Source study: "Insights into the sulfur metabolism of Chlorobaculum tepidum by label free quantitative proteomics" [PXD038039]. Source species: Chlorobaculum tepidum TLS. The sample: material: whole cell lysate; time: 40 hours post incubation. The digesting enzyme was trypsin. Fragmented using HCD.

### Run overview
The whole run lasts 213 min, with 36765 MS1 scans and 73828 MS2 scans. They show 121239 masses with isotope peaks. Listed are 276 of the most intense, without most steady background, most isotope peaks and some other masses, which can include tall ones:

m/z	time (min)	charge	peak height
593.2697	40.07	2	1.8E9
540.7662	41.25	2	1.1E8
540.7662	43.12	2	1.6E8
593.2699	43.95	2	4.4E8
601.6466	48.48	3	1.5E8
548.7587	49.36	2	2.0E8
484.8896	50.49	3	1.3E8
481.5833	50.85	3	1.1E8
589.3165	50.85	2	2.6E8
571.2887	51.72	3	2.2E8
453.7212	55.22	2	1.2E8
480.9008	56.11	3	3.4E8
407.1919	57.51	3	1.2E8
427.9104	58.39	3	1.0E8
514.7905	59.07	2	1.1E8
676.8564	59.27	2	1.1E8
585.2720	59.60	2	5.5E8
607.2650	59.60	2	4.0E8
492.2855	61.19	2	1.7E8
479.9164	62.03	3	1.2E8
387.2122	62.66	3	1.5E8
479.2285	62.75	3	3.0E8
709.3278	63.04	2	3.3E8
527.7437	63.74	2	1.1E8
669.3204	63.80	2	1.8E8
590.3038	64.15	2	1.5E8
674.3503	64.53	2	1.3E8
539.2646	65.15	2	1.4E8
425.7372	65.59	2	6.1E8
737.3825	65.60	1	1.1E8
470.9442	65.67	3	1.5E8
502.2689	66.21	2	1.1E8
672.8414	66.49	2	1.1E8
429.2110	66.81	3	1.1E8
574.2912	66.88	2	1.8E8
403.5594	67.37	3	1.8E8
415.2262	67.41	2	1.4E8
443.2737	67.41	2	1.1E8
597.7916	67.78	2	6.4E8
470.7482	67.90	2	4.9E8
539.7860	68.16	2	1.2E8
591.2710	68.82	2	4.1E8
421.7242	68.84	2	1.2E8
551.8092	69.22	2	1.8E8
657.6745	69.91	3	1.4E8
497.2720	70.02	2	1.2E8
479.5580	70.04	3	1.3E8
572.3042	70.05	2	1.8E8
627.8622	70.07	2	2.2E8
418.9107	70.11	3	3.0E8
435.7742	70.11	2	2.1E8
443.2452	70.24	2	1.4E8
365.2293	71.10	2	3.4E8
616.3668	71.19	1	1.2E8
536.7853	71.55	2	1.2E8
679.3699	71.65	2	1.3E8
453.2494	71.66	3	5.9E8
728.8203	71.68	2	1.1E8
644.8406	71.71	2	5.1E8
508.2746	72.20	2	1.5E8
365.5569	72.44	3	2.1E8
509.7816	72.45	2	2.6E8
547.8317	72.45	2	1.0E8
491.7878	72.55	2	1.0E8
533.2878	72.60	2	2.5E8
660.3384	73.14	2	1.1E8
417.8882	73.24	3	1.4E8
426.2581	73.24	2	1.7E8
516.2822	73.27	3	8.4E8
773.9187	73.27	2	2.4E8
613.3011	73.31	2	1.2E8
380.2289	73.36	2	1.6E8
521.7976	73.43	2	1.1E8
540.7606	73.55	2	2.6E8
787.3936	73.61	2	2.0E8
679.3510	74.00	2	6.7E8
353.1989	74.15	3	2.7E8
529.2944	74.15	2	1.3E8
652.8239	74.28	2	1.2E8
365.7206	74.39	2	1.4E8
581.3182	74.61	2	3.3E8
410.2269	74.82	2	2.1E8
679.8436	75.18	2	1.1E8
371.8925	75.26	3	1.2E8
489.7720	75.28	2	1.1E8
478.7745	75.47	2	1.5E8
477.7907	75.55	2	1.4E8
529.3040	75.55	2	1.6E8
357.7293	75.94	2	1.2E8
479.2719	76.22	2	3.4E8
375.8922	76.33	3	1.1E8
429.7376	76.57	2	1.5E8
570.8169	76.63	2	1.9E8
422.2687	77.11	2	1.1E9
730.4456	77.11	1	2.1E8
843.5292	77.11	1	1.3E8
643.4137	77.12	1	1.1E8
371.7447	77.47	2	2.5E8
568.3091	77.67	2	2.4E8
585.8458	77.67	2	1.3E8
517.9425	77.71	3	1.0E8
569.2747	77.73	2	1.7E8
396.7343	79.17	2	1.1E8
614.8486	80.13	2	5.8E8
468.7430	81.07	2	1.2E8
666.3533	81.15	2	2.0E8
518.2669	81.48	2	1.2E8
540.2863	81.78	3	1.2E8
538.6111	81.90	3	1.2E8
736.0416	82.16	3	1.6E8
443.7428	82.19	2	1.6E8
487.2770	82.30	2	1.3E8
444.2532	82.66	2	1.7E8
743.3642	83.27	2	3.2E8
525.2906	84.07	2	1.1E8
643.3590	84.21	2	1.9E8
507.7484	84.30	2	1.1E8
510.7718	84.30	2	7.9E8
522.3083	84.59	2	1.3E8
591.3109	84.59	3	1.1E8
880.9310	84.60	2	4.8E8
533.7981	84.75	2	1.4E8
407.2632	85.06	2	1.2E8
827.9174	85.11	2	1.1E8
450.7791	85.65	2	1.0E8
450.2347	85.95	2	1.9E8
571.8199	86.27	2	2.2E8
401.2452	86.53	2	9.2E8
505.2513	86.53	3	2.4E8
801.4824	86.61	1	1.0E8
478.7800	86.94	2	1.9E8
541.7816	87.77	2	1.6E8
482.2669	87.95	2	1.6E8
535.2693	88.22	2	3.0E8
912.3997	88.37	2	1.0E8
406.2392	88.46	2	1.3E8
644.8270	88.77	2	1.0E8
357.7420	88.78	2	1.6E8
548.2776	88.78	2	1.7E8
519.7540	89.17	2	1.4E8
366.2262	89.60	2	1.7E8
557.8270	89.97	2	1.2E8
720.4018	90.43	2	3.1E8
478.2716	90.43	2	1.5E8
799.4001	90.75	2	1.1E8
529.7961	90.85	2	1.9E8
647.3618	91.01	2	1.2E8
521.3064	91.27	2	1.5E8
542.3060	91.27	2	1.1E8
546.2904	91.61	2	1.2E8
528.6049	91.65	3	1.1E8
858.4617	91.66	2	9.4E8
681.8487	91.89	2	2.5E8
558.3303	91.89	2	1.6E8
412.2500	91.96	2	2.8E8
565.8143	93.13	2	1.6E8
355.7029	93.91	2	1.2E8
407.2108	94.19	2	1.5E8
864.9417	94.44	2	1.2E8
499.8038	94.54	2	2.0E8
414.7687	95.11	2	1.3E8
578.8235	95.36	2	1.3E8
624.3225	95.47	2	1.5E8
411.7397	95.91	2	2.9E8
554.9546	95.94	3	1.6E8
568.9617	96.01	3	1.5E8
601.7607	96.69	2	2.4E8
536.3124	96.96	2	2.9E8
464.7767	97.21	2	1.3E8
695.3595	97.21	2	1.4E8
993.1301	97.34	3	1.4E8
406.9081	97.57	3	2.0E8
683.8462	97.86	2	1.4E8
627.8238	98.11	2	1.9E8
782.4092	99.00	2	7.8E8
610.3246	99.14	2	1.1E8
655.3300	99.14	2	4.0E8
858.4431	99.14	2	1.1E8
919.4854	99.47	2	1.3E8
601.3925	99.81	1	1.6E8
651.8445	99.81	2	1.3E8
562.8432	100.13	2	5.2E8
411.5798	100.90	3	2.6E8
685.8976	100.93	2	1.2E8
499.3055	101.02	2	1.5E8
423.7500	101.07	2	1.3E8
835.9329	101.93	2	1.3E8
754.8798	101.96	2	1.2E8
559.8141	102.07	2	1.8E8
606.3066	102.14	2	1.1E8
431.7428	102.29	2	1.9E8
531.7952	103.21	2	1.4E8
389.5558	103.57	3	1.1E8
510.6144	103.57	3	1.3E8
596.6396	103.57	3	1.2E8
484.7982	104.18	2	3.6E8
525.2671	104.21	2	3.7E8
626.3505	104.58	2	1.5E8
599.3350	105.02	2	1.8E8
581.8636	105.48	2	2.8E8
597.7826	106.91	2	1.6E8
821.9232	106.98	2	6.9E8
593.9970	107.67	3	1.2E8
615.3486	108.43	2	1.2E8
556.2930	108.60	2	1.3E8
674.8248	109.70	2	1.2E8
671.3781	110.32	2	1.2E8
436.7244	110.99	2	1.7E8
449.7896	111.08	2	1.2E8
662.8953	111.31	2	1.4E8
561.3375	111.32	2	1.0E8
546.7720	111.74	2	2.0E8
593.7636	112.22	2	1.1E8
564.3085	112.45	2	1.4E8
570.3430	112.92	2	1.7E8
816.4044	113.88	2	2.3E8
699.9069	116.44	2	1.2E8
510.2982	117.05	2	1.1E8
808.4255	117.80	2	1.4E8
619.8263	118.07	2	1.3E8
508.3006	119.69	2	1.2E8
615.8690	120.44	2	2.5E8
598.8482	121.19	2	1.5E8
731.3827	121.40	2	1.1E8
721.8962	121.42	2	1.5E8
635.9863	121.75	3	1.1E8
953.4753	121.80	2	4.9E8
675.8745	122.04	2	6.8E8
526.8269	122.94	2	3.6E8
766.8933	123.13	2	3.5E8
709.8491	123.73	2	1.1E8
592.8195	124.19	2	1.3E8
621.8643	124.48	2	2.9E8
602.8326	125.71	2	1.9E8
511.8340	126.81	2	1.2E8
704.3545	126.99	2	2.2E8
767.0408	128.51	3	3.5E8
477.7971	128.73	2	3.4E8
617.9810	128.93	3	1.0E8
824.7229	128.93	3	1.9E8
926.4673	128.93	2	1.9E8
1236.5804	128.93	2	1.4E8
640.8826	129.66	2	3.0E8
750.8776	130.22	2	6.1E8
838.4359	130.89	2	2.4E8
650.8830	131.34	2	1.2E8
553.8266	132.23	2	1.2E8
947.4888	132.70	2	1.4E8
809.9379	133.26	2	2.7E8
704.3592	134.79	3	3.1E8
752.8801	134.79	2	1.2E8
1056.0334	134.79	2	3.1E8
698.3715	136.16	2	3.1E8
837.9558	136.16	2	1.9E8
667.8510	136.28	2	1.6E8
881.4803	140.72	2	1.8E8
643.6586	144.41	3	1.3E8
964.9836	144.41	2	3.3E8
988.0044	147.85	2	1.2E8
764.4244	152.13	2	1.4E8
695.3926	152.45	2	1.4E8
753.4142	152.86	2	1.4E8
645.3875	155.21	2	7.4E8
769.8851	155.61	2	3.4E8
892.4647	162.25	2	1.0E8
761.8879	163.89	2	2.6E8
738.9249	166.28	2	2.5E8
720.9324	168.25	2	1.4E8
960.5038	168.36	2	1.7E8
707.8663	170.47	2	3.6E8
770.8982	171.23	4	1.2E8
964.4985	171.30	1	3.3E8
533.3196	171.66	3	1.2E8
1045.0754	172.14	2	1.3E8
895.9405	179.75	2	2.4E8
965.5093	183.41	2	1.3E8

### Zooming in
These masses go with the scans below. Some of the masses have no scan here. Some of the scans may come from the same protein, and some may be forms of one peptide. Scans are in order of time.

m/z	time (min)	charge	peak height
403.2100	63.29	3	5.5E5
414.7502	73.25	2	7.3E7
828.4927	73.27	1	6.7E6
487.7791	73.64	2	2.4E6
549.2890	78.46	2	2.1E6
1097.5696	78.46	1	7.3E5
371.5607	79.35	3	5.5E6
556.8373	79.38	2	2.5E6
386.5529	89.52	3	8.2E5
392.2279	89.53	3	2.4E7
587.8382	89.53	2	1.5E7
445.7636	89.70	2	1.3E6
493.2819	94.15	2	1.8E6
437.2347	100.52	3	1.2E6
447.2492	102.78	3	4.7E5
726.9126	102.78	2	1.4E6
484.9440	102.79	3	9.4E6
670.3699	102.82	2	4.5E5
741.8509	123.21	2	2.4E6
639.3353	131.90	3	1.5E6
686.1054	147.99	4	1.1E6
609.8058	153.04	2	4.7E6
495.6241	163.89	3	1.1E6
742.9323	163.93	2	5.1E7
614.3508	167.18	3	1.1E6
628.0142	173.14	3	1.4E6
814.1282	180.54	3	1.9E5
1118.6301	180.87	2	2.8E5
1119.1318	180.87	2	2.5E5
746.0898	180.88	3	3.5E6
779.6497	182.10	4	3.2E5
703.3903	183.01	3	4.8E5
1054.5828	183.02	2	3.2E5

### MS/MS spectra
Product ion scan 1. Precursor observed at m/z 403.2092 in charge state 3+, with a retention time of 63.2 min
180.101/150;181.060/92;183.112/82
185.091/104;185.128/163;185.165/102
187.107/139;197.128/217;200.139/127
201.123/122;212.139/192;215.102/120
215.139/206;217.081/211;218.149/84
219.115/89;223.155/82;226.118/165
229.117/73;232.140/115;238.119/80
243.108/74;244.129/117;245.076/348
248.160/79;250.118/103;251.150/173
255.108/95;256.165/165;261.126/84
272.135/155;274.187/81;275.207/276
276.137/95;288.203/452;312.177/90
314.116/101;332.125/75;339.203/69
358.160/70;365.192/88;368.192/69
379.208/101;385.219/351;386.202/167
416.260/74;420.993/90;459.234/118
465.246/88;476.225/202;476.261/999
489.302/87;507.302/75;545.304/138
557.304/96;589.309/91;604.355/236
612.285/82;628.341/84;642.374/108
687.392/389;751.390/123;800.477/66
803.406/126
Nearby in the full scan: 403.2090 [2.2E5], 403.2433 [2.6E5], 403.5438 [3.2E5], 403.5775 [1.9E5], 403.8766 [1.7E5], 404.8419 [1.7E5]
What each peak is:
| m/z | ion |
|---|---|
| 379.208 | y3 +GFR |
| 476.261 | y4 +P |
| 604.355 | y5 +K |
| 751.390 | y6 +M(+15.99) |
| 215.102 | b2 +VD |
| 459.234 | y4-NH3 |
| 687.392 | y6-CH4SO |
| 800.477 | y7-CH4SO |
| 187.107 | a2 |
Top candidate: VDEIM(+15.99)KPGFR
Match confidence: 99%
From: UDP-N-acetylmuramoylalanine--D-glutamate ligase (murD, Q8KGD2)

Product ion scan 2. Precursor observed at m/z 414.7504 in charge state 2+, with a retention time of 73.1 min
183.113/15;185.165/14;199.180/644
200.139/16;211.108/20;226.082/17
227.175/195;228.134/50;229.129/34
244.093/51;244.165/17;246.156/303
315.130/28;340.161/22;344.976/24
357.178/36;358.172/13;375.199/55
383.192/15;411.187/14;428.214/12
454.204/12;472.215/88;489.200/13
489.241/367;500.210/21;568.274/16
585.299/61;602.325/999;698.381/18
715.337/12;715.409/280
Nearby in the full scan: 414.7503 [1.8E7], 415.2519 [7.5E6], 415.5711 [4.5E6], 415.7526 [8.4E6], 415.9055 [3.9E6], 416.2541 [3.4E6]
What each peak is:
| m/z | ion |
|---|---|
| 246.156 | y2 +AR |
| 375.199 | y3 +E |
| 489.241 | y4 +N |
| 602.325 | y5 +L |
| 715.409 | y6 +L |
| 227.175 | b2 +LL |
| 229.129 | y2-NH3 |
| 358.172 | y3-NH3 |
| 472.215 | y4-NH3 |
| 585.299 | y5-NH3 |
| 698.381 | y6-NH3 |
| 199.180 | a2 |
| 200.139 | internal LN-CO |
| 226.082 | internal NE-H2O |
| 228.134 | internal LN |
| 244.093 | internal NE |
| 315.130 | internal NEA |
| 357.178 | internal LNE |
| 428.214 | internal LNEA |
Top candidate: LLLNEAR
Match confidence: 99%
From: Gamma-glutamyl phosphate reductase (proA, Q8KCE9)

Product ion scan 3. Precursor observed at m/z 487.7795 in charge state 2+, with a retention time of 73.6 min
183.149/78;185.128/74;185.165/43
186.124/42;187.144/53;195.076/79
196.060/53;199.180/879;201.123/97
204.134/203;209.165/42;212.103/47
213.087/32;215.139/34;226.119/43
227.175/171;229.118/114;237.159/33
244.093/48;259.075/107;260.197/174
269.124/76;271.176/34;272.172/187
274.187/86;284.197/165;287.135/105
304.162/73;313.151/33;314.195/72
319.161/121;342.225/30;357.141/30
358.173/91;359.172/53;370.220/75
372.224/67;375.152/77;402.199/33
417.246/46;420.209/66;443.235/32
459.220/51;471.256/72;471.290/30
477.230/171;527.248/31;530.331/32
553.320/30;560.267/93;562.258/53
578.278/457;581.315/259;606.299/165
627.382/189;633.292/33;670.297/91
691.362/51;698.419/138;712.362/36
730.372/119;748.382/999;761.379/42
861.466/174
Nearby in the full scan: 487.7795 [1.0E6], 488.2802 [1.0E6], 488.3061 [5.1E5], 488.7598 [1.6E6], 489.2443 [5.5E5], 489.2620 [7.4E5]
What each peak is:
| m/z | ion |
|---|---|
| 204.134 | y2 +GK |
| 319.161 | y3 +D |
| 420.209 | y4 +T |
| 477.230 | y5 +G |
| 578.278 | y6 +T |
| 691.362 | y7 +I |
| 748.382 | y8 +G |
| 861.466 | y9 +I |
| 227.175 | b2 +II |
| 284.197 | b3 +G |
| 186.124 | y2-H2O |
| 402.199 | y4-H2O |
| 459.220 | y5-H2O |
| 560.267 | y6-H2O |
| 730.372 | y8-H2O |
| 209.165 | b2-H2O |
| 199.180 | a2 |
| 187.144 | internal IT-CO |
| 215.139 | internal IT |
| 375.152 | internal TGTD |
Top candidate: IIGITGTDGK
Match confidence: 99%
From: UDP-N-acetylmuramoylalanine--D-glutamate ligase (murD, Q8KGD2)

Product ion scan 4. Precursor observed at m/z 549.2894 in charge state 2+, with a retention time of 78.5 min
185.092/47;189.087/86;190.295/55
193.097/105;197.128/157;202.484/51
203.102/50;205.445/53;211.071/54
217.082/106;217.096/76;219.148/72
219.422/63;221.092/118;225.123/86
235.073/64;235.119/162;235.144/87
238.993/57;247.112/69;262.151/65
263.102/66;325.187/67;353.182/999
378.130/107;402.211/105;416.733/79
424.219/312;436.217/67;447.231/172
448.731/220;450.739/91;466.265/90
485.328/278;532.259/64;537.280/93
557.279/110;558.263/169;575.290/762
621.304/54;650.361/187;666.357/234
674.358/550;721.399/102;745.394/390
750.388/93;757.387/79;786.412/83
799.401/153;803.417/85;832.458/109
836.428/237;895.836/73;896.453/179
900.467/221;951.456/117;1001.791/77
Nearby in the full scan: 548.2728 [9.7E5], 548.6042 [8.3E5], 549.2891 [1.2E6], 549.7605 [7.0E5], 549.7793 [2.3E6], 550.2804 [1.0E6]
What each peak is:
| m/z | ion |
|---|---|
| 262.151 | y2 +SR |
| 447.231 | y4 +NA |
| 575.290 | y5 +Q |
| 674.358 | y6 +V |
| 745.394 | y7 +A |
| 225.123 | b2 +(-17.03)-QL |
| 353.182 | b3 +Q |
| 424.219 | b4 +A |
| 836.428 | b8 |
| 557.279 | y5-H2O |
| 558.263 | y5-NH3 |
| 197.128 | a2 |
| 325.187 | a3 |
Top candidate: (-17.03)-QLQAVQNASR
Match confidence: 99%
From: Gamma-glutamyl phosphate reductase (proA, Q8KCE9)
Probable second peptide in the scan: FDDAIQAYR, 2+, precursor 549.76. Ions: b2 263.102, b3 378.130, y4 537.280, y5 650.361, y6 721.399, y8 951.456

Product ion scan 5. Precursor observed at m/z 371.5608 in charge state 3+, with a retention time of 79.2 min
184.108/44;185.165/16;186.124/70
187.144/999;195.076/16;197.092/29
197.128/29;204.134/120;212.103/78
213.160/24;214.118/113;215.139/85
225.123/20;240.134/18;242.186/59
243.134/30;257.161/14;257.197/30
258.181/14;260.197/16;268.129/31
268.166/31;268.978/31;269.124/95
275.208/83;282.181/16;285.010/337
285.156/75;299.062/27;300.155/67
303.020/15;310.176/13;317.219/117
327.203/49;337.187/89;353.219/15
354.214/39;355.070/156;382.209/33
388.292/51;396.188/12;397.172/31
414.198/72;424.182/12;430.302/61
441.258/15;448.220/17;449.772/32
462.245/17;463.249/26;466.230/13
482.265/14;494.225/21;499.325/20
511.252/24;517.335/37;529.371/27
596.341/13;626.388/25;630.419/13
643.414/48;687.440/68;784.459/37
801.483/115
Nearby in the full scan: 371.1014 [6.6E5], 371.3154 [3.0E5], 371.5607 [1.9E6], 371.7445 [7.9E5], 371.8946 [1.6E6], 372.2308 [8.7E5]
What each peak is:
| m/z | ion |
|---|---|
| 275.208 | y2 +KK |
| 388.292 | y3 +L |
| 517.335 | y4 +E |
| 630.419 | y5 +L |
| 687.440 | y6 +G |
| 801.483 | y7 +N |
| 449.772 | y8²⁺ +P |
| 215.139 | b2 +TL |
| 596.341 | b6 |
| 257.197 | y2-H2O |
| 258.181 | y2-NH3 |
| 499.325 | y4-H2O |
| 784.459 | y7-NH3 |
| 441.258 | y8-NH3²⁺ |
| 197.128 | b2-H2O |
| 466.230 | b5-NH3 |
| 187.144 | a2 |
| 184.108 | internal PN-CO |
| 212.103 | internal PN |
| 225.123 | internal LE-H2O |
| 242.186 | internal LK |
| 243.134 | internal LE |
| 269.124 | internal PNG |
| 285.156 | internal NGL |
| 300.155 | internal GLE |
| 382.209 | internal LPNG |
| 414.198 | internal NGLE |
| 511.252 | internal PNGLE |
Top candidate: TLPNGLELKK
Match confidence: 99%
From: Gamma-glutamyl phosphate reductase (proA, Q8KCE9)

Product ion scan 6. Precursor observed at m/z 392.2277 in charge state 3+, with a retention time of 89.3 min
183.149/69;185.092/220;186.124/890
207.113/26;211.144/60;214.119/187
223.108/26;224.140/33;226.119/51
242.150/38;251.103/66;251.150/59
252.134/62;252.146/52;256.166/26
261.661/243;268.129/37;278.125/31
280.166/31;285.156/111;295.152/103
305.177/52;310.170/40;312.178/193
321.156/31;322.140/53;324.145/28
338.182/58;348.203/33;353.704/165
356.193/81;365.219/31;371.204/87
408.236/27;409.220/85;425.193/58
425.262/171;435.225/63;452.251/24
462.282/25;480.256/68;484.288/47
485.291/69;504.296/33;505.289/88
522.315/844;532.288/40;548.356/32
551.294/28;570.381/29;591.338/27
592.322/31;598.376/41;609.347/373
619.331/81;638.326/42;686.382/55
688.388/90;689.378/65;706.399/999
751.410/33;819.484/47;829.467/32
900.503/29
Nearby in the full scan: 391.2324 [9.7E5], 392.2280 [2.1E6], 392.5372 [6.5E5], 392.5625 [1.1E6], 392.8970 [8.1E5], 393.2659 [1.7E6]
What each peak is:
| m/z | ion |
|---|---|
| 312.178 | y2 +HR |
| 425.262 | y3 +L |
| 522.315 | y4 +P |
| 261.661 | y4²⁺ |
| 609.347 | y5 +S |
| 305.177 | y5²⁺ |
| 706.399 | y6 +P |
| 353.704 | y6²⁺ |
| 819.484 | y7 +L |
| 214.119 | b2 +NV |
| 285.156 | b3 +A |
| 356.193 | b4 +A |
| 295.152 | y2-NH3 |
| 408.236 | y3-NH3 |
| 505.289 | y4-NH3 |
| 591.338 | y5-H2O |
| 592.322 | y5-NH3 |
| 688.388 | y6-H2O |
| 689.378 | y6-NH3 |
| 268.129 | b3-NH3 |
| 338.182 | b4-H2O |
| 452.251 | b5-NH3 |
| 186.124 | a2 |
| 183.149 | internal LP-CO |
| 185.092 | internal PS |
| 211.144 | internal LP |
| 242.150 | internal VAA |
| 251.150 | internal LH |
| 256.166 | internal AAL |
| 348.203 | internal PLH |
| 532.288 | internal PSPLH |
Top candidate: NVAALPSPLHR
Match confidence: 99%
From: Gamma-glutamyl phosphate reductase (proA, Q8KCE9)

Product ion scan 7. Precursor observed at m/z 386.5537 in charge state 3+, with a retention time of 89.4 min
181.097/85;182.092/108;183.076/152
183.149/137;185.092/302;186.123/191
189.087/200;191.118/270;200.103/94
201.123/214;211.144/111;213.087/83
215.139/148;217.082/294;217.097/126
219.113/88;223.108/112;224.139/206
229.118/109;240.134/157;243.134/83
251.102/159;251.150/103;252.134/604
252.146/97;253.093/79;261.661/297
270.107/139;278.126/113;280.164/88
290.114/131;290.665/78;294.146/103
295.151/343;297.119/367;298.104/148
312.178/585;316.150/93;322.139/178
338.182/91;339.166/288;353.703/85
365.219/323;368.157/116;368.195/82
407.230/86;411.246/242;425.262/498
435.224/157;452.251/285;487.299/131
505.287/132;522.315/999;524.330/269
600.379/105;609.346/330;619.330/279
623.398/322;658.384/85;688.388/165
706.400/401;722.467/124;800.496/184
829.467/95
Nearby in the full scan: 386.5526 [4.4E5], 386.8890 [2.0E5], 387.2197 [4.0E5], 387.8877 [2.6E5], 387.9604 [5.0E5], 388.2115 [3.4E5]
Against scan 6, this peptide measures about 17.02 Da lighter. The peaks in common include scan 6's y2, y3, y4, y4²⁺, y5, y6 and y6²⁺. Moved by the same mass: that scan's b4 to 339.166.
What each peak is:
| m/z | ion |
|---|---|
| 312.178 | y2 +HR |
| 425.262 | y3 +L |
| 522.315 | y4 +P |
| 261.661 | y4²⁺ |
| 609.346 | y5 +S |
| 706.400 | y6 +P |
| 353.703 | y6²⁺ |
| 339.166 | b4 |
| 452.251 | b5 +L |
| 295.151 | y2-NH3 |
| 505.287 | y4-NH3 |
| 688.388 | y6-H2O |
| 251.102 | b3-NH3 |
| 322.139 | b4-NH3 |
| 435.224 | b5-NH3 |
| 240.134 | a3 |
Top candidate: N(-17.03)VAALPSPLHR
Match confidence: 70%
Next best: something else (confidence 30%)
From: Gamma-glutamyl phosphate reductase (proA, Q8KCE9), if the peptide is right

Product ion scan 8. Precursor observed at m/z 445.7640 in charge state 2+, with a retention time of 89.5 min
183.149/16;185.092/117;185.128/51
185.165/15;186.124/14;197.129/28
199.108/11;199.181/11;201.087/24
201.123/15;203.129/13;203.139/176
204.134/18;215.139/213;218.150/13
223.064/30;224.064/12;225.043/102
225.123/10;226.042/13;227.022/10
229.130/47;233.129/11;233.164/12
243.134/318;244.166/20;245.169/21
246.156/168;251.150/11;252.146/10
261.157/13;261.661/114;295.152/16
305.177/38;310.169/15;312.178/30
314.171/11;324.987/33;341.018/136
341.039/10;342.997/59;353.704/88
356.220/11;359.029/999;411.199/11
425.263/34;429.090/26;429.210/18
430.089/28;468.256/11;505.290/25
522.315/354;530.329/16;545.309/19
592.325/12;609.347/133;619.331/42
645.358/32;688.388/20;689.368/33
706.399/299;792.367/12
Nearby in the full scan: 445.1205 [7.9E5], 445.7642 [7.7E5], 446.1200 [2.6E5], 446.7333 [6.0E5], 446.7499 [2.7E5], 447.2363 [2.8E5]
Relative to scan 6, the neutral mass is about 284.15 Da lighter. Shared peaks include that scan's y2, y3, y4, y4²⁺, y5, y5²⁺, y6 and y6²⁺.
What each peak is:
| m/z | ion |
|---|---|
| 312.178 | y2 +HR |
| 425.263 | y3 +L |
| 522.315 | y4 +P |
| 261.661 | y4²⁺ |
| 609.347 | y5 +S |
| 305.177 | y5²⁺ |
| 706.399 | y6 +P |
| 353.704 | y6²⁺ |
| 185.128 | b2 +AL |
| 295.152 | y2-NH3 |
| 505.290 | y4-NH3 |
| 592.325 | y5-NH3 |
| 688.388 | y6-H2O |
| 689.368 | y6-NH3 |
Top candidate: ALPSPLHR
Match confidence: 99%
From: Gamma-glutamyl phosphate reductase (proA, Q8KCE9)

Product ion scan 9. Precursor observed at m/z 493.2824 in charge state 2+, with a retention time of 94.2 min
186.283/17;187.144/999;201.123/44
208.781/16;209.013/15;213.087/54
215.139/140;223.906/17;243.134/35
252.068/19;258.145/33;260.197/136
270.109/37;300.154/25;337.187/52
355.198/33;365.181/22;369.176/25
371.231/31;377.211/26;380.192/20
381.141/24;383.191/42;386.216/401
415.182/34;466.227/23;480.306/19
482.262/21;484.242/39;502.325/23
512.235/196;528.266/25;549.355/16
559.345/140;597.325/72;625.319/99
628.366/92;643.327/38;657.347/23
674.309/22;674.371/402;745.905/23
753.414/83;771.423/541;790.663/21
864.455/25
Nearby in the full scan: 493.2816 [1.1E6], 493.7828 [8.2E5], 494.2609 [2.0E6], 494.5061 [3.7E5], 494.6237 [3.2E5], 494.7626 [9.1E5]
Against scan 5, the neutral mass is about 127.11 Da lighter. Recurring here: that scan's b2. Shifted by that mass, divided by the ion's charge: that scan's y7 to 674.371 (y6 here), y8²⁺ to 386.216 (y7²⁺ here).
What each peak is:
| m/z | ion |
|---|---|
| 260.197 | y2 +LK |
| 502.325 | y4 +LE |
| 559.345 | y5 +G |
| 674.371 | y6 +N(+0.98) |
| 771.423 | y7 +P |
| 386.216 | y7²⁺ |
| 215.139 | b2 +TL |
| 484.242 | b5 +PN(+0.98)G |
| 597.325 | b6 +L |
| 371.231 | y3-H2O |
| 657.347 | y6-NH3 |
| 753.414 | y7-H2O |
| 377.211 | y7-H2O²⁺ |
| 466.227 | b5-H2O |
| 187.144 | a2 |
| 213.087 | internal PN(+0.98) |
| 243.134 | internal LE |
| 270.109 | internal PN(+0.98)G |
| 300.154 | internal GLE |
| 383.191 | internal LPN(+0.98)G |
| 415.182 | internal N(+0.98)GLE |
| 512.235 | internal PN(+0.98)GLE |
| 625.319 | internal PN(+0.98)GLEL |
Top candidate: TLPN(+0.98)GLELK
Match confidence: 99%
From: Gamma-glutamyl phosphate reductase (proA, Q8KCE9)

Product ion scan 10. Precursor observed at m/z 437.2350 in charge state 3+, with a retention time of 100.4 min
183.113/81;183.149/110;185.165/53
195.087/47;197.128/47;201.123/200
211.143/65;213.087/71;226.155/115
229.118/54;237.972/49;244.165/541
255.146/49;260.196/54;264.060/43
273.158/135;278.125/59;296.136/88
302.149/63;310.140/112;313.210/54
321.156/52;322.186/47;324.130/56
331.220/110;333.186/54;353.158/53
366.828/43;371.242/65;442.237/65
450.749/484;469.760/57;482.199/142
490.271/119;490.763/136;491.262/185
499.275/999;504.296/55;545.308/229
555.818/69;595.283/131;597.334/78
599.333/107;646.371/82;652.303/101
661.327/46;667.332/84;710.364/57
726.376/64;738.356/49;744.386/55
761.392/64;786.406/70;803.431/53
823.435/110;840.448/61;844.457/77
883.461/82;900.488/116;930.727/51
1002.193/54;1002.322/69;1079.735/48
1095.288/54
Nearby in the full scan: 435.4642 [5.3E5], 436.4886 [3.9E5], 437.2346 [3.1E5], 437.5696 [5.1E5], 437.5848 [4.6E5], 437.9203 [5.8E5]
What each peak is:
| m/z | ion |
|---|---|
| 244.165 | y2 +PK |
| 545.308 | y5 +PGF |
| 273.158 | y5²⁺ |
| 844.457 | y8 +GEI |
| 491.262 | y9²⁺ +H |
| 652.303 | b7 |
| 226.155 | y2-H2O |
Top candidate: GLSAHGEIPGFPK
Match confidence: 90%
From: Haem-binding domain-containing protein (CT1563, Q8KC63)

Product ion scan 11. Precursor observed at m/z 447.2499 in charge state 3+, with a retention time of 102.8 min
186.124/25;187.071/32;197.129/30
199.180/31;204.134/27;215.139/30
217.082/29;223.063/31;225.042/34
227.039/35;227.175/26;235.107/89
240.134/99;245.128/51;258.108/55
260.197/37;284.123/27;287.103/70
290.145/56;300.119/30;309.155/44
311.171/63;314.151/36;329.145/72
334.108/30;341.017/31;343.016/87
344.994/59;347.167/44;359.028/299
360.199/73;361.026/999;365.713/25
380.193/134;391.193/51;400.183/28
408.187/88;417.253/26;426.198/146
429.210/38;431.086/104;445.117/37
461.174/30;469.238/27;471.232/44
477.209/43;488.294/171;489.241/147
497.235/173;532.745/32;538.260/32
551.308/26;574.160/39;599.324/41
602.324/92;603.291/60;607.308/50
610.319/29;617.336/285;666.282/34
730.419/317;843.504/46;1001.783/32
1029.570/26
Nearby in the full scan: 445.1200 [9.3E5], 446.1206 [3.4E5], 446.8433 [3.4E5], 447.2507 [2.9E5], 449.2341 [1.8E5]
What each peak is:
| m/z | ion |
|---|---|
| 417.253 | y3 +NRK |
| 488.294 | y4 +A |
| 617.336 | y5 +E |
| 730.419 | y6 +L |
| 365.713 | y6²⁺ |
| 843.504 | y7 +I |
| 1029.570 | y9 +DA |
| 240.134 | b3 +PAA |
| 311.171 | b4 +A |
| 426.198 | b5 +D |
| 497.235 | b6 +A |
| 610.319 | b7 +I |
| 599.324 | y5-H2O |
| 408.187 | b5-H2O |
| 469.238 | a6 |
| 258.108 | internal AAD |
| 329.145 | internal AAAD |
| 471.232 | internal EANR |
Top candidate: PAAADAILEANRK
Match confidence: 99%
From: Gamma-glutamyl phosphate reductase (proA, Q8KCE9)

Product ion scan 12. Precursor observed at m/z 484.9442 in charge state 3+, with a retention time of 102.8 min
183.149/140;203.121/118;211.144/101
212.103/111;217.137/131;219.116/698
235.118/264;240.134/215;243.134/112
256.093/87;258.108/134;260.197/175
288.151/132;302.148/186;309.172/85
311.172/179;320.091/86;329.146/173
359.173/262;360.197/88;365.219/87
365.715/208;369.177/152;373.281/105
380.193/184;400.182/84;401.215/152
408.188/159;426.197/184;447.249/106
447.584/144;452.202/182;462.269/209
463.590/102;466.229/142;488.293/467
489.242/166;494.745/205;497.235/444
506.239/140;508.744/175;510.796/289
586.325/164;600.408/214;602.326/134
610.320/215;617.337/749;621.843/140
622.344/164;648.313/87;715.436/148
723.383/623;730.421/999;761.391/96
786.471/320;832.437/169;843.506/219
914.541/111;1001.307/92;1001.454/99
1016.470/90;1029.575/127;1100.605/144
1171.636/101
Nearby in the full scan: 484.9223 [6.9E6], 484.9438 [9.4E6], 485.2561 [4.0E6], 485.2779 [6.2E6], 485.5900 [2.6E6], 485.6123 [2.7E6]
Compared with scan 11, the neutral mass is about 113.08 Da heavier. The two peak together, so the shorter may have broken off the longer in the ion source. Recurring here: that scan's y4, y5, y6, y6²⁺, y7 and y9. Shifted by that mass: that scan's b6 to 610.320 (b7 here).
What each peak is:
| m/z | ion |
|---|---|
| 488.293 | y4 |
| 617.337 | y5 +E |
| 309.172 | y5²⁺ |
| 730.421 | y6 +L |
| 365.715 | y6²⁺ |
| 843.506 | y7 +I |
| 914.541 | y8 +A |
| 1029.575 | y9 +D |
| 1100.605 | y10 +A |
| 1171.636 | y11 +A |
| 586.325 | y11²⁺ |
| 621.843 | y12²⁺ +A |
| 447.249 | y13³⁺ +P |
| 211.144 | b2 +IP |
| 610.320 | b7 |
| 183.149 | a2 |
| 240.134 | internal PAA |
| 258.108 | internal AAD |
| 311.172 | internal PAAA |
| 329.146 | internal AAAD |
| 426.197 | internal PAAAD |
| 497.235 | internal PAAADA |
| 447.584 | y13³⁺ M+1 |
| 622.344 | y12²⁺ M+1 |
Top candidate: IPAAADAILEANRK
Match confidence: 99%
From: Gamma-glutamyl phosphate reductase (proA, Q8KCE9)

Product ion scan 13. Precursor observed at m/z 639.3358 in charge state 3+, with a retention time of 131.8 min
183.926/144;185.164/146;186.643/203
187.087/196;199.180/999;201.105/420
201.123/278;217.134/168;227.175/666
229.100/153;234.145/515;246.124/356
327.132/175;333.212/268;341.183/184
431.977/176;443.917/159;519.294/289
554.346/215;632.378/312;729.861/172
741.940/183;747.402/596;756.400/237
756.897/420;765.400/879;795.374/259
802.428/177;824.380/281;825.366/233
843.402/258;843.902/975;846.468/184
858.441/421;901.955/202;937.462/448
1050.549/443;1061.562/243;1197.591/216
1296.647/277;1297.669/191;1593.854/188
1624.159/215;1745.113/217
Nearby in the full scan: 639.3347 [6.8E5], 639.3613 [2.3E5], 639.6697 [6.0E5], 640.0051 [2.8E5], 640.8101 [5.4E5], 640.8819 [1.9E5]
What each peak is:
| m/z | ion |
|---|---|
| 234.145 | y2 +SK |
| 333.212 | y3 +V |
| 519.294 | y4 +W |
| 632.378 | y5 +L |
| 747.402 | y6 +D |
| 846.468 | y7 +V |
| 1061.562 | y9 +NT |
| 765.400 | y13²⁺ |
| 858.441 | y14²⁺ +W |
| 901.955 | y15²⁺ +S |
| 201.123 | b2 +IS |
| 756.400 | y13-H2O²⁺ |
| 341.183 | internal PDK |
| 756.897 | y13-H2O²⁺ M+1 |
Top candidate: ISWPDKQNTVDLWVSK
Match confidence: 99%
From: DUF4412 domain-containing protein (CT0109, Q8KG59)

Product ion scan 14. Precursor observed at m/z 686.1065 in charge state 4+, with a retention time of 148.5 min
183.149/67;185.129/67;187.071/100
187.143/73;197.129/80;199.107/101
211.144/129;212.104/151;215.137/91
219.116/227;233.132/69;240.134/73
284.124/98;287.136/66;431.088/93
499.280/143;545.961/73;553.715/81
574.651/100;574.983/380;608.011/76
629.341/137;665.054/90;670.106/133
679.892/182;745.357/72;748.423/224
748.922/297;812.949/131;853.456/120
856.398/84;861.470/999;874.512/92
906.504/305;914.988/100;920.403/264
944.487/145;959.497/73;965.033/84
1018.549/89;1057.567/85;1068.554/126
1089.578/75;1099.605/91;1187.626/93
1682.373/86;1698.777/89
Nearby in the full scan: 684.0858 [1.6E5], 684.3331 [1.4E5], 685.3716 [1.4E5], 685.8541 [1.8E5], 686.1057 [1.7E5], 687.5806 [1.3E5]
What each peak is: none
Top candidate: no peptide assigned

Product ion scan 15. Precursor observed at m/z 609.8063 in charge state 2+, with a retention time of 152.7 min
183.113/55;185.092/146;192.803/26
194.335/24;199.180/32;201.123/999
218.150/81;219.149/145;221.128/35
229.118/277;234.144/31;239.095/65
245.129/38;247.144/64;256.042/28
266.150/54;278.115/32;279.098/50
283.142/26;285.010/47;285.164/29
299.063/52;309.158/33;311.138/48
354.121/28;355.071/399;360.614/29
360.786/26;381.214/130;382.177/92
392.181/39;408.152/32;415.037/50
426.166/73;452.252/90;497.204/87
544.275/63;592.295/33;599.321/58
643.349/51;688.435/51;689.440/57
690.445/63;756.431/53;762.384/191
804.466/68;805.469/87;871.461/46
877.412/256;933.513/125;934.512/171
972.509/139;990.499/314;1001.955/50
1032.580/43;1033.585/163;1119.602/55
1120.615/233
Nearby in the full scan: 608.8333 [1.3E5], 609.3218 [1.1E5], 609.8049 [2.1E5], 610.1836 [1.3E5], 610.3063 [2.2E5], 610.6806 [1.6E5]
What each peak is:
| m/z | ion |
|---|---|
| 218.150 | y2 +AK |
| 381.214 | y3 +Y |
| 452.252 | y4 +A |
| 599.321 | y5 +F |
| 762.384 | y6 +Y |
| 877.412 | y7 +D |
| 990.499 | y8 +L |
| 229.118 | b2 +DI |
| 201.123 | a2 |
| 279.098 | internal DY |
| 311.138 | internal YF |
| 382.177 | internal YFA |
| 392.181 | internal LDY |
| 426.166 | internal DYF |
| 497.204 | internal DYFA |
Top candidate: DILDYFAYAK
Match confidence: 99%
From: DUF4412 domain-containing protein (CT0109, Q8KG59)
Probable second peptide in the scan: VFTDIVSYFK, 2+, precursor 609.82. Ions: b2 247.144, y4 544.275, y5 643.349, y6 756.431, y7 871.461, y8 972.509

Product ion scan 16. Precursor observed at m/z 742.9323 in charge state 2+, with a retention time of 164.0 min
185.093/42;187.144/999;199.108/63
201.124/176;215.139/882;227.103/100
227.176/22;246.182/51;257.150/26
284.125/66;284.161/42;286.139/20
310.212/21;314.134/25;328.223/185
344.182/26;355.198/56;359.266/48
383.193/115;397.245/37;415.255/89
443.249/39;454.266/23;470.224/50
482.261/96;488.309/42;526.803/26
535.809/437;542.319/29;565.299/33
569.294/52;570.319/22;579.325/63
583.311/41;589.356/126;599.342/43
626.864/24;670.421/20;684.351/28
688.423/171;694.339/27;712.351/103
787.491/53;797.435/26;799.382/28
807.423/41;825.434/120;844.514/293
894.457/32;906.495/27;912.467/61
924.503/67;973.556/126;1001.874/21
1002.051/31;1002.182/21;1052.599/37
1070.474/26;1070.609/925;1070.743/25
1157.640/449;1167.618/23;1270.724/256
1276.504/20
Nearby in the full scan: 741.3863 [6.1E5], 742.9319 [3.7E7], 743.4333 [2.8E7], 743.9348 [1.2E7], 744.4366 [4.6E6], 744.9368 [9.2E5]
What each peak is:
| m/z | ion |
|---|---|
| 246.182 | y2 +VK |
| 359.266 | y3 +L |
| 488.309 | y4 +E |
| 589.356 | y5 +T |
| 688.423 | y6 +V |
| 787.491 | y7 +V |
| 844.514 | y8 +G |
| 973.556 | y9 +E |
| 1070.609 | y10 +P |
| 535.809 | y10²⁺ |
| 1157.640 | y11 +S |
| 579.325 | y11²⁺ |
| 1270.724 | y12 +L |
| 215.139 | b2 +TL |
| 328.223 | b3 +L |
| 415.255 | b4 +S |
| 797.435 | b8 |
| 1052.599 | y10-H2O |
| 526.803 | y10-H2O²⁺ |
| 570.319 | y11-H2O²⁺ |
| 626.864 | y12-H2O²⁺ |
| 310.212 | b3-H2O |
| 397.245 | b4-H2O |
| 187.144 | a2 |
| 185.093 | internal SP |
| 199.108 | internal PE-CO |
| 201.124 | internal LS |
| 227.103 | internal PE |
| 227.176 | internal LL |
| 284.125 | internal PEG |
| 286.139 | internal EGV |
| 314.134 | internal SPE |
| 344.182 | internal TEL |
| 383.193 | internal PEGV |
| 443.249 | internal VTEL |
| 482.261 | internal PEGVV |
| 583.311 | internal PEGVVT |
Top candidate: TLLSPEGVVTELVK
Match confidence: 99%
From: DUF4412 domain-containing protein (CT0109, Q8KG59)

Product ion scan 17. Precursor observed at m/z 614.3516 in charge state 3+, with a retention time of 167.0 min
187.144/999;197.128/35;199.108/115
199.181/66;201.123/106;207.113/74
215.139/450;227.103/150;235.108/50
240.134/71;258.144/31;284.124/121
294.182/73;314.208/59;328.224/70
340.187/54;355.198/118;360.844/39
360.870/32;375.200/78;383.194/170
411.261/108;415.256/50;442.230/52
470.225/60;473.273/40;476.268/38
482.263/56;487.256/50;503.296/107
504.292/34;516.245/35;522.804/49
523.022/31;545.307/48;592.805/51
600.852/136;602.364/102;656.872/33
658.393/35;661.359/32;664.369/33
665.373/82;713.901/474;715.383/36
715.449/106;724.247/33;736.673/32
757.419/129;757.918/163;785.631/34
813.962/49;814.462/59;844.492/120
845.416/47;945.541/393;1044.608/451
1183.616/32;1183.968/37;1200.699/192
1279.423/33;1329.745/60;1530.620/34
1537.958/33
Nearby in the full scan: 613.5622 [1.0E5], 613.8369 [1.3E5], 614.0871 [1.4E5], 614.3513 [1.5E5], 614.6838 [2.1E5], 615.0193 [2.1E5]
Compared with scan 16, the neutral mass is about 356.18 Da heavier. Shared peaks include scan 16's b2, b3 and b4. Moved by the same mass: that scan's y2 to 602.364 (y5 here), y3 to 715.449 (y6 here), y4 to 844.492 (y7 here), y5 to 945.541 (y8 here), y6 to 1044.608 (y9 here).
What each peak is:
| m/z | ion |
|---|---|
| 375.200 | y3 +AER |
| 503.296 | y4 +K |
| 602.364 | y5 +V |
| 715.449 | y6 +L |
| 844.492 | y7 +E |
| 945.541 | y8 +T |
| 473.273 | y8²⁺ |
| 1044.608 | y9 +V |
| 522.804 | y9²⁺ |
| 1200.699 | y11 +GV |
| 600.852 | y11²⁺ |
| 1329.745 | y12 +E |
| 665.373 | y12²⁺ |
| 713.901 | y13²⁺ +P |
| 757.419 | y14²⁺ +S |
| 813.962 | y15²⁺ +L |
| 215.139 | b2 +TL |
| 328.224 | b3 +L |
| 415.256 | b4 +S |
| 197.128 | b2-H2O |
| 187.144 | a2 |
| 199.108 | internal PE-CO |
| 201.123 | internal LS |
| 227.103 | internal PE |
| 284.124 | internal PEG |
| 314.208 | internal LLS |
| 383.194 | internal PEGV |
| 411.261 | internal LLSP |
| 482.263 | internal PEGVV |
| 757.918 | y14²⁺ M+1 |
| 814.462 | y15²⁺ M+1 |
Top candidate: TLLSPEGVVTELVKAER
Match confidence: 99%
From: DUF4412 domain-containing protein (CT0109, Q8KG59)

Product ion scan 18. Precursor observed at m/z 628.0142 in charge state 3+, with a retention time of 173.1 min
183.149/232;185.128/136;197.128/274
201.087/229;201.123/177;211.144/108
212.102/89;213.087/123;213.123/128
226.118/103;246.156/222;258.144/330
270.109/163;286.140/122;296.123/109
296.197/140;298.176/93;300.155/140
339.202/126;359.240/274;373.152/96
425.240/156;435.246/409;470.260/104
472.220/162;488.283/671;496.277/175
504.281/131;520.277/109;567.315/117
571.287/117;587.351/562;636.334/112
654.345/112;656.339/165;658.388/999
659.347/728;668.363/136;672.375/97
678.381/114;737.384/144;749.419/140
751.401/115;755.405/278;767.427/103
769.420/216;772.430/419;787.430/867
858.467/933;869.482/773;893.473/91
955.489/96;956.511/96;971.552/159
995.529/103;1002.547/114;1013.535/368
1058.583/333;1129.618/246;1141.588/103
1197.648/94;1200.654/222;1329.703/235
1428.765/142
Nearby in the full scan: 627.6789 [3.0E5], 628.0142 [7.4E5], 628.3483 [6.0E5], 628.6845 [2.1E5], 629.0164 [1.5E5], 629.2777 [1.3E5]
What each peak is:
| m/z | ion |
|---|---|
| 246.156 | y2 +AR |
| 359.240 | y3 +L |
| 488.283 | y4 +E |
| 587.351 | y5 +V |
| 658.388 | y6 +A |
| 787.430 | y7 +E |
| 858.467 | y8 +A |
| 971.552 | y9 +L |
| 1058.583 | y10 +S |
| 1129.618 | y11 +A |
| 1200.654 | y12 +A |
| 1329.703 | y13 +E |
| 1428.765 | y14 +V |
| 258.144 | b3 +GVT |
| 769.420 | y7-H2O |
| 893.473 | b10-H2O |
| 185.128 | internal LA |
| 197.128 | internal PV |
| 201.087 | internal EA |
| 201.123 | internal VT |
| 296.197 | internal PVV |
| 298.176 | internal VTP |
| 300.155 | internal VEA |
| 425.240 | internal PVVE |
| 496.277 | internal PVVEA |
| 567.315 | internal PVVEAA |
Top candidate: GVTPVVEAASLAEAVELAR
Match confidence: 99%
From: UDP-N-acetylmuramoylalanine--D-glutamate ligase (murD, Q8KGD2)
Probable second peptide in the scan: VGEWVLAIGSPLGENLAR, 3+, precursor 627.68. Ions: b3 286.140, b4 472.220, b5 571.287, y6 659.347, b7 755.405, y7 772.430, y8 869.482, y9 956.511, y10 1013.535

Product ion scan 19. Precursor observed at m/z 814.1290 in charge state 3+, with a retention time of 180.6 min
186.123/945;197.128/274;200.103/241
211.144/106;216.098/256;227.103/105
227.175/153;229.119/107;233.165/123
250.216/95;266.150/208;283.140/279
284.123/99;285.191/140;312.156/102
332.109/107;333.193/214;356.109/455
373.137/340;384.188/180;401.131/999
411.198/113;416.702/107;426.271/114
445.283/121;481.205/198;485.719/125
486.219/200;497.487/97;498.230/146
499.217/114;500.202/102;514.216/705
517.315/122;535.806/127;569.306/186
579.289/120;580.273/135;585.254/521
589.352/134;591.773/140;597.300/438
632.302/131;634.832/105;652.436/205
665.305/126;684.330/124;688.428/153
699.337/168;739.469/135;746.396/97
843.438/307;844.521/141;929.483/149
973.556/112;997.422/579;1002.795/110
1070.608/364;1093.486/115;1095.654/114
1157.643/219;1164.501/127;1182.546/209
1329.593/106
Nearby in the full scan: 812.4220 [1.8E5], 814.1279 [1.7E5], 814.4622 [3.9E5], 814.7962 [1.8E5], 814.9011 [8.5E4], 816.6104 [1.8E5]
Against scan 16, this peptide measures about 955.52 Da heavier. Shared peaks include scan 16's y5, y6, y8, y9, y10, y10²⁺ and y11.
What each peak is:
| m/z | ion |
|---|---|
| 589.352 | y5 |
| 688.428 | y6 +V |
| 844.521 | y8 +GV |
| 973.556 | y9 +E |
| 1070.608 | y10 +P |
| 535.806 | y10²⁺ |
| 1157.643 | y11 +S |
| 200.103 | b3 +AAG |
| 632.302 | b7 |
Top candidate: AAGLDGFPVKTLLSPEGVVTELVK
Match confidence: 90%
From: DUF4412 domain-containing protein (CT0109, Q8KG59)

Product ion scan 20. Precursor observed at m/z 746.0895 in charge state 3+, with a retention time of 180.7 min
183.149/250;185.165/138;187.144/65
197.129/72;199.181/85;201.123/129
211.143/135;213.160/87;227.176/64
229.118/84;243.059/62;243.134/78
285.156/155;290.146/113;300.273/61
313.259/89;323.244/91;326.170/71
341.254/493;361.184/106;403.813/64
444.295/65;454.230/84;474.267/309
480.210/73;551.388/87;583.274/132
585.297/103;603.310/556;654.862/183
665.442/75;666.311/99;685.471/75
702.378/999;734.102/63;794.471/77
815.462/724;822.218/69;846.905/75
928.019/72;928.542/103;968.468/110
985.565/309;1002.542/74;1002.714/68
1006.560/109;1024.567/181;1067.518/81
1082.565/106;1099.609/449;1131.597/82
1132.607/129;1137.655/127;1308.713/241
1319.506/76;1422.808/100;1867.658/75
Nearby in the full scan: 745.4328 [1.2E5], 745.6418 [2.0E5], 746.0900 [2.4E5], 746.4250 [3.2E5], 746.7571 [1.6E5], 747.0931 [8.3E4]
What each peak is:
| m/z | ion |
|---|---|
| 290.146 | y2 +DR |
| 361.184 | y3 +A |
| 474.267 | y4 +L |
| 603.310 | y5 +E |
| 702.378 | y6 +V |
| 815.462 | y7 +L |
| 928.542 | y8 +L |
| 985.565 | y9 +G |
| 1099.609 | y10 +N |
| 341.254 | b3 +KIV |
| 551.388 | b5 +PL |
| 794.471 | b7 +NE |
| 1024.567 | b9 +ET |
| 1137.655 | b10 +I |
| 1308.713 | b12 +NG |
| 654.862 | b12²⁺ |
| 585.297 | y5-H2O |
| 323.244 | b3-H2O |
| 211.143 | b4-NH3²⁺ |
| 1006.560 | b9-H2O |
| 313.259 | a3 |
| 185.165 | internal IV-CO |
| 197.129 | internal VP |
| 199.181 | internal LL-CO |
| 201.123 | internal VE-CO |
| 213.160 | internal IV |
| 227.176 | internal LL |
| 229.118 | internal VE |
| 243.134 | internal EL |
| 285.156 | internal ING |
| 454.230 | internal PLNE |
| 583.274 | internal PLNEE |
Top candidate: KIVPLNEETINGLLVELADR
Match confidence: 99%
From: Gamma-glutamyl phosphate reductase (proA, Q8KCE9)

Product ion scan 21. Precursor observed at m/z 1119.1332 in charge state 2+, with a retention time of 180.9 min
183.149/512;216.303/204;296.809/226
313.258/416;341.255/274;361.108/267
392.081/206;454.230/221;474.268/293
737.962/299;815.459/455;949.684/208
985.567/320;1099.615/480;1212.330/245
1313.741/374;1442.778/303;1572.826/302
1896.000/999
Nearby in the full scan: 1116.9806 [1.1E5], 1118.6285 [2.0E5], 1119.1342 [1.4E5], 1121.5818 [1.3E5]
What each peak is:
| m/z | ion |
|---|---|
| 474.268 | y4 |
| 815.459 | y7 +LVE |
| 985.567 | y9 +GL |
| 1099.615 | y10 +N |
| 1313.741 | y12 +TI |
| 1442.778 | y13 +E |
| 1896.000 | y17 |
| 341.255 | b3 +KIV |
| 313.258 | a3 |
| 454.230 | internal PLNE |
Top candidate: KIVPLNEETINGLLVELADR at M+1
Match confidence: 90%
From: Gamma-glutamyl phosphate reductase (proA, Q8KCE9)

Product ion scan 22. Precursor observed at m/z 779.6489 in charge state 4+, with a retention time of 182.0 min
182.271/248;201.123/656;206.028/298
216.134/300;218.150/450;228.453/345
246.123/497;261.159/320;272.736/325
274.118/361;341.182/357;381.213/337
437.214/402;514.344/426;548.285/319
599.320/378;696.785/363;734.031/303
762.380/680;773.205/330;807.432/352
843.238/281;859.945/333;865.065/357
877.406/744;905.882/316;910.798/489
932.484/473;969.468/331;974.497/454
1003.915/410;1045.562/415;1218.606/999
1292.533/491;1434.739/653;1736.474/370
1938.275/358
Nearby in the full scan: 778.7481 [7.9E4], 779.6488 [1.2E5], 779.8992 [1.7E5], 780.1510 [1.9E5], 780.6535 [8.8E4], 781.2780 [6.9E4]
Compared with scan 15, the neutral mass is about 1896.97 Da heavier. Shared peaks include scan 15's y2, y3, y5, y6 and y7.
What each peak is:
| m/z | ion |
|---|---|
| 218.150 | y2 +AK |
| 381.213 | y3 +Y |
| 599.320 | y5 +FA |
| 762.380 | y6 +Y |
| 877.406 | y7 +D |
| 1218.606 | y10 +DIL |
| 859.945 | y14²⁺ |
| 201.123 | b2 +IS |
| 969.468 | b8 |
| 341.182 | internal PDK |
Top candidate: ISWPDKQNTVDLWVSKDILDYFAYAK
Match confidence: 90%
From: DUF4412 domain-containing protein (CT0109, Q8KG59)

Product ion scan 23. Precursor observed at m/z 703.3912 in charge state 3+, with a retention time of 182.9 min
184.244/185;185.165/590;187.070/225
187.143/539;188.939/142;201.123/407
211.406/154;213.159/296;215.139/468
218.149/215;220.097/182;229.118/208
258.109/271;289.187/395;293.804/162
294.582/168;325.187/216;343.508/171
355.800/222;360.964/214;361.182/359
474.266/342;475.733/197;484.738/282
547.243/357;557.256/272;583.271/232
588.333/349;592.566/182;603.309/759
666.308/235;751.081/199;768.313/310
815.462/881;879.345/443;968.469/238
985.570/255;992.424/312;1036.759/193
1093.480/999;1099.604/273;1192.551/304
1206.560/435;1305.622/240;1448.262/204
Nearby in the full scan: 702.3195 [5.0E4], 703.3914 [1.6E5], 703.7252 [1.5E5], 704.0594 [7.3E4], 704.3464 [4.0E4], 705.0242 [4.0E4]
Against scan 20, this peptide measures about 128.09 Da lighter. Shared peaks include that scan's y3, y4, y5, y7, y9 and y10. Shifted by that mass: scan 20's b3 to 213.159 (b2 here).
What each peak is:
| m/z | ion |
|---|---|
| 361.182 | y3 +ADR |
| 474.266 | y4 +L |
| 603.309 | y5 +E |
| 815.462 | y7 +LV |
| 985.570 | y9 +GL |
| 1099.604 | y10 +N |
| 213.159 | b2 +IV |
| 185.165 | a2 |
| 325.187 | internal PLN |
| 583.271 | internal PLNEE |
Top candidate: IVPLNEETINGLLVELADR
Match confidence: 90%
From: Gamma-glutamyl phosphate reductase (proA, Q8KCE9)

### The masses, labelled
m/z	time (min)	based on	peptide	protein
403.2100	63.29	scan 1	VDEIM(+15.99)KPGFR	murD
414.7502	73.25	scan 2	LLLNEAR	proA
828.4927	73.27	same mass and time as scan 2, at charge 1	LLLNEAR	proA
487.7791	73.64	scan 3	IIGITGTDGK	murD
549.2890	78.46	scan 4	(-17.03)-QLQAVQNASR	proA
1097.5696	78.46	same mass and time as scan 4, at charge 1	(-17.03)-QLQAVQNASR	proA
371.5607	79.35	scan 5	TLPNGLELKK	proA
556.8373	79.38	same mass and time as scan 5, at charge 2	TLPNGLELKK	proA
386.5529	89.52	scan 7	N(-17.03)VAALPSPLHR (uncertain)	proA, if the peptide is right
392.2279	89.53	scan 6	NVAALPSPLHR	proA
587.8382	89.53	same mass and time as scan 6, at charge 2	NVAALPSPLHR	proA
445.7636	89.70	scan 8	ALPSPLHR	proA
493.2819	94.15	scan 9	TLPN(+0.98)GLELK	proA
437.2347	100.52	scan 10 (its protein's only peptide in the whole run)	GLSAHGEIPGFPK	Haem-binding domain-containing protein (Q8KC63) (rests on one peptide)
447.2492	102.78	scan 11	PAAADAILEANRK	proA
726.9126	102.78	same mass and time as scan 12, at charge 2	IPAAADAILEANRK	proA
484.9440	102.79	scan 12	IPAAADAILEANRK	proA
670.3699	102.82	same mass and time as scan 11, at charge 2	PAAADAILEANRK	proA
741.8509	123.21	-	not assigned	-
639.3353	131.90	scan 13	ISWPDKQNTVDLWVSK	DUF4412 domain-containing protein (Q8KG59)
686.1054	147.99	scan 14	not assigned	-
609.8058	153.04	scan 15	DILDYFAYAK	DUF4412 domain-containing protein (Q8KG59)
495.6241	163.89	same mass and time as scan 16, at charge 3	TLLSPEGVVTELVK	DUF4412 domain-containing protein (Q8KG59)
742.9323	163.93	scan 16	TLLSPEGVVTELVK	DUF4412 domain-containing protein (Q8KG59)
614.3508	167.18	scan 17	TLLSPEGVVTELVKAER	DUF4412 domain-containing protein (Q8KG59)
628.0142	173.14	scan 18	GVTPVVEAASLAEAVELAR	murD
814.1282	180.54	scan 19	AAGLDGFPVKTLLSPEGVVTELVK	DUF4412 domain-containing protein (Q8KG59)
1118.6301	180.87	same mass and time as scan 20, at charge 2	KIVPLNEETINGLLVELADR	proA
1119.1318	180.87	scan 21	KIVPLNEETINGLLVELADR at M+1	proA
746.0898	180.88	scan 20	KIVPLNEETINGLLVELADR	proA
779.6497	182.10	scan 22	ISWPDKQNTVDLWVSKDILDYFAYAK	DUF4412 domain-containing protein (Q8KG59)
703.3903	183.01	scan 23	IVPLNEETINGLLVELADR	proA
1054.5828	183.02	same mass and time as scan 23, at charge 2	IVPLNEETINGLLVELADR	proA

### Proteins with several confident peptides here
- Scans 1, 3 and 18: 3 peptides of UDP-N-acetylmuramoylalanine--D-glutamate ligase (murD, Q8KGD2). These scans cover residues 110-119, 283-292 and 408-426 of its 465 residues.
- Scans 2, 4, 5, 6, 8, 9, 11, 12, 20, 21 and 23: 10 peptides of Gamma-glutamyl phosphate reductase (proA, Q8KCE9). These scans cover residues 10-53, 68-74, 84-94 and 100-109 of its 420 residues. Scan 7 may belong here too.
- Scans 13, 15, 16, 17, 19 and 22: 6 peptides of DUF4412 domain-containing protein (CT0109, Q8KG59). These scans cover residues 153-178 and 196-222 of its 273 residues.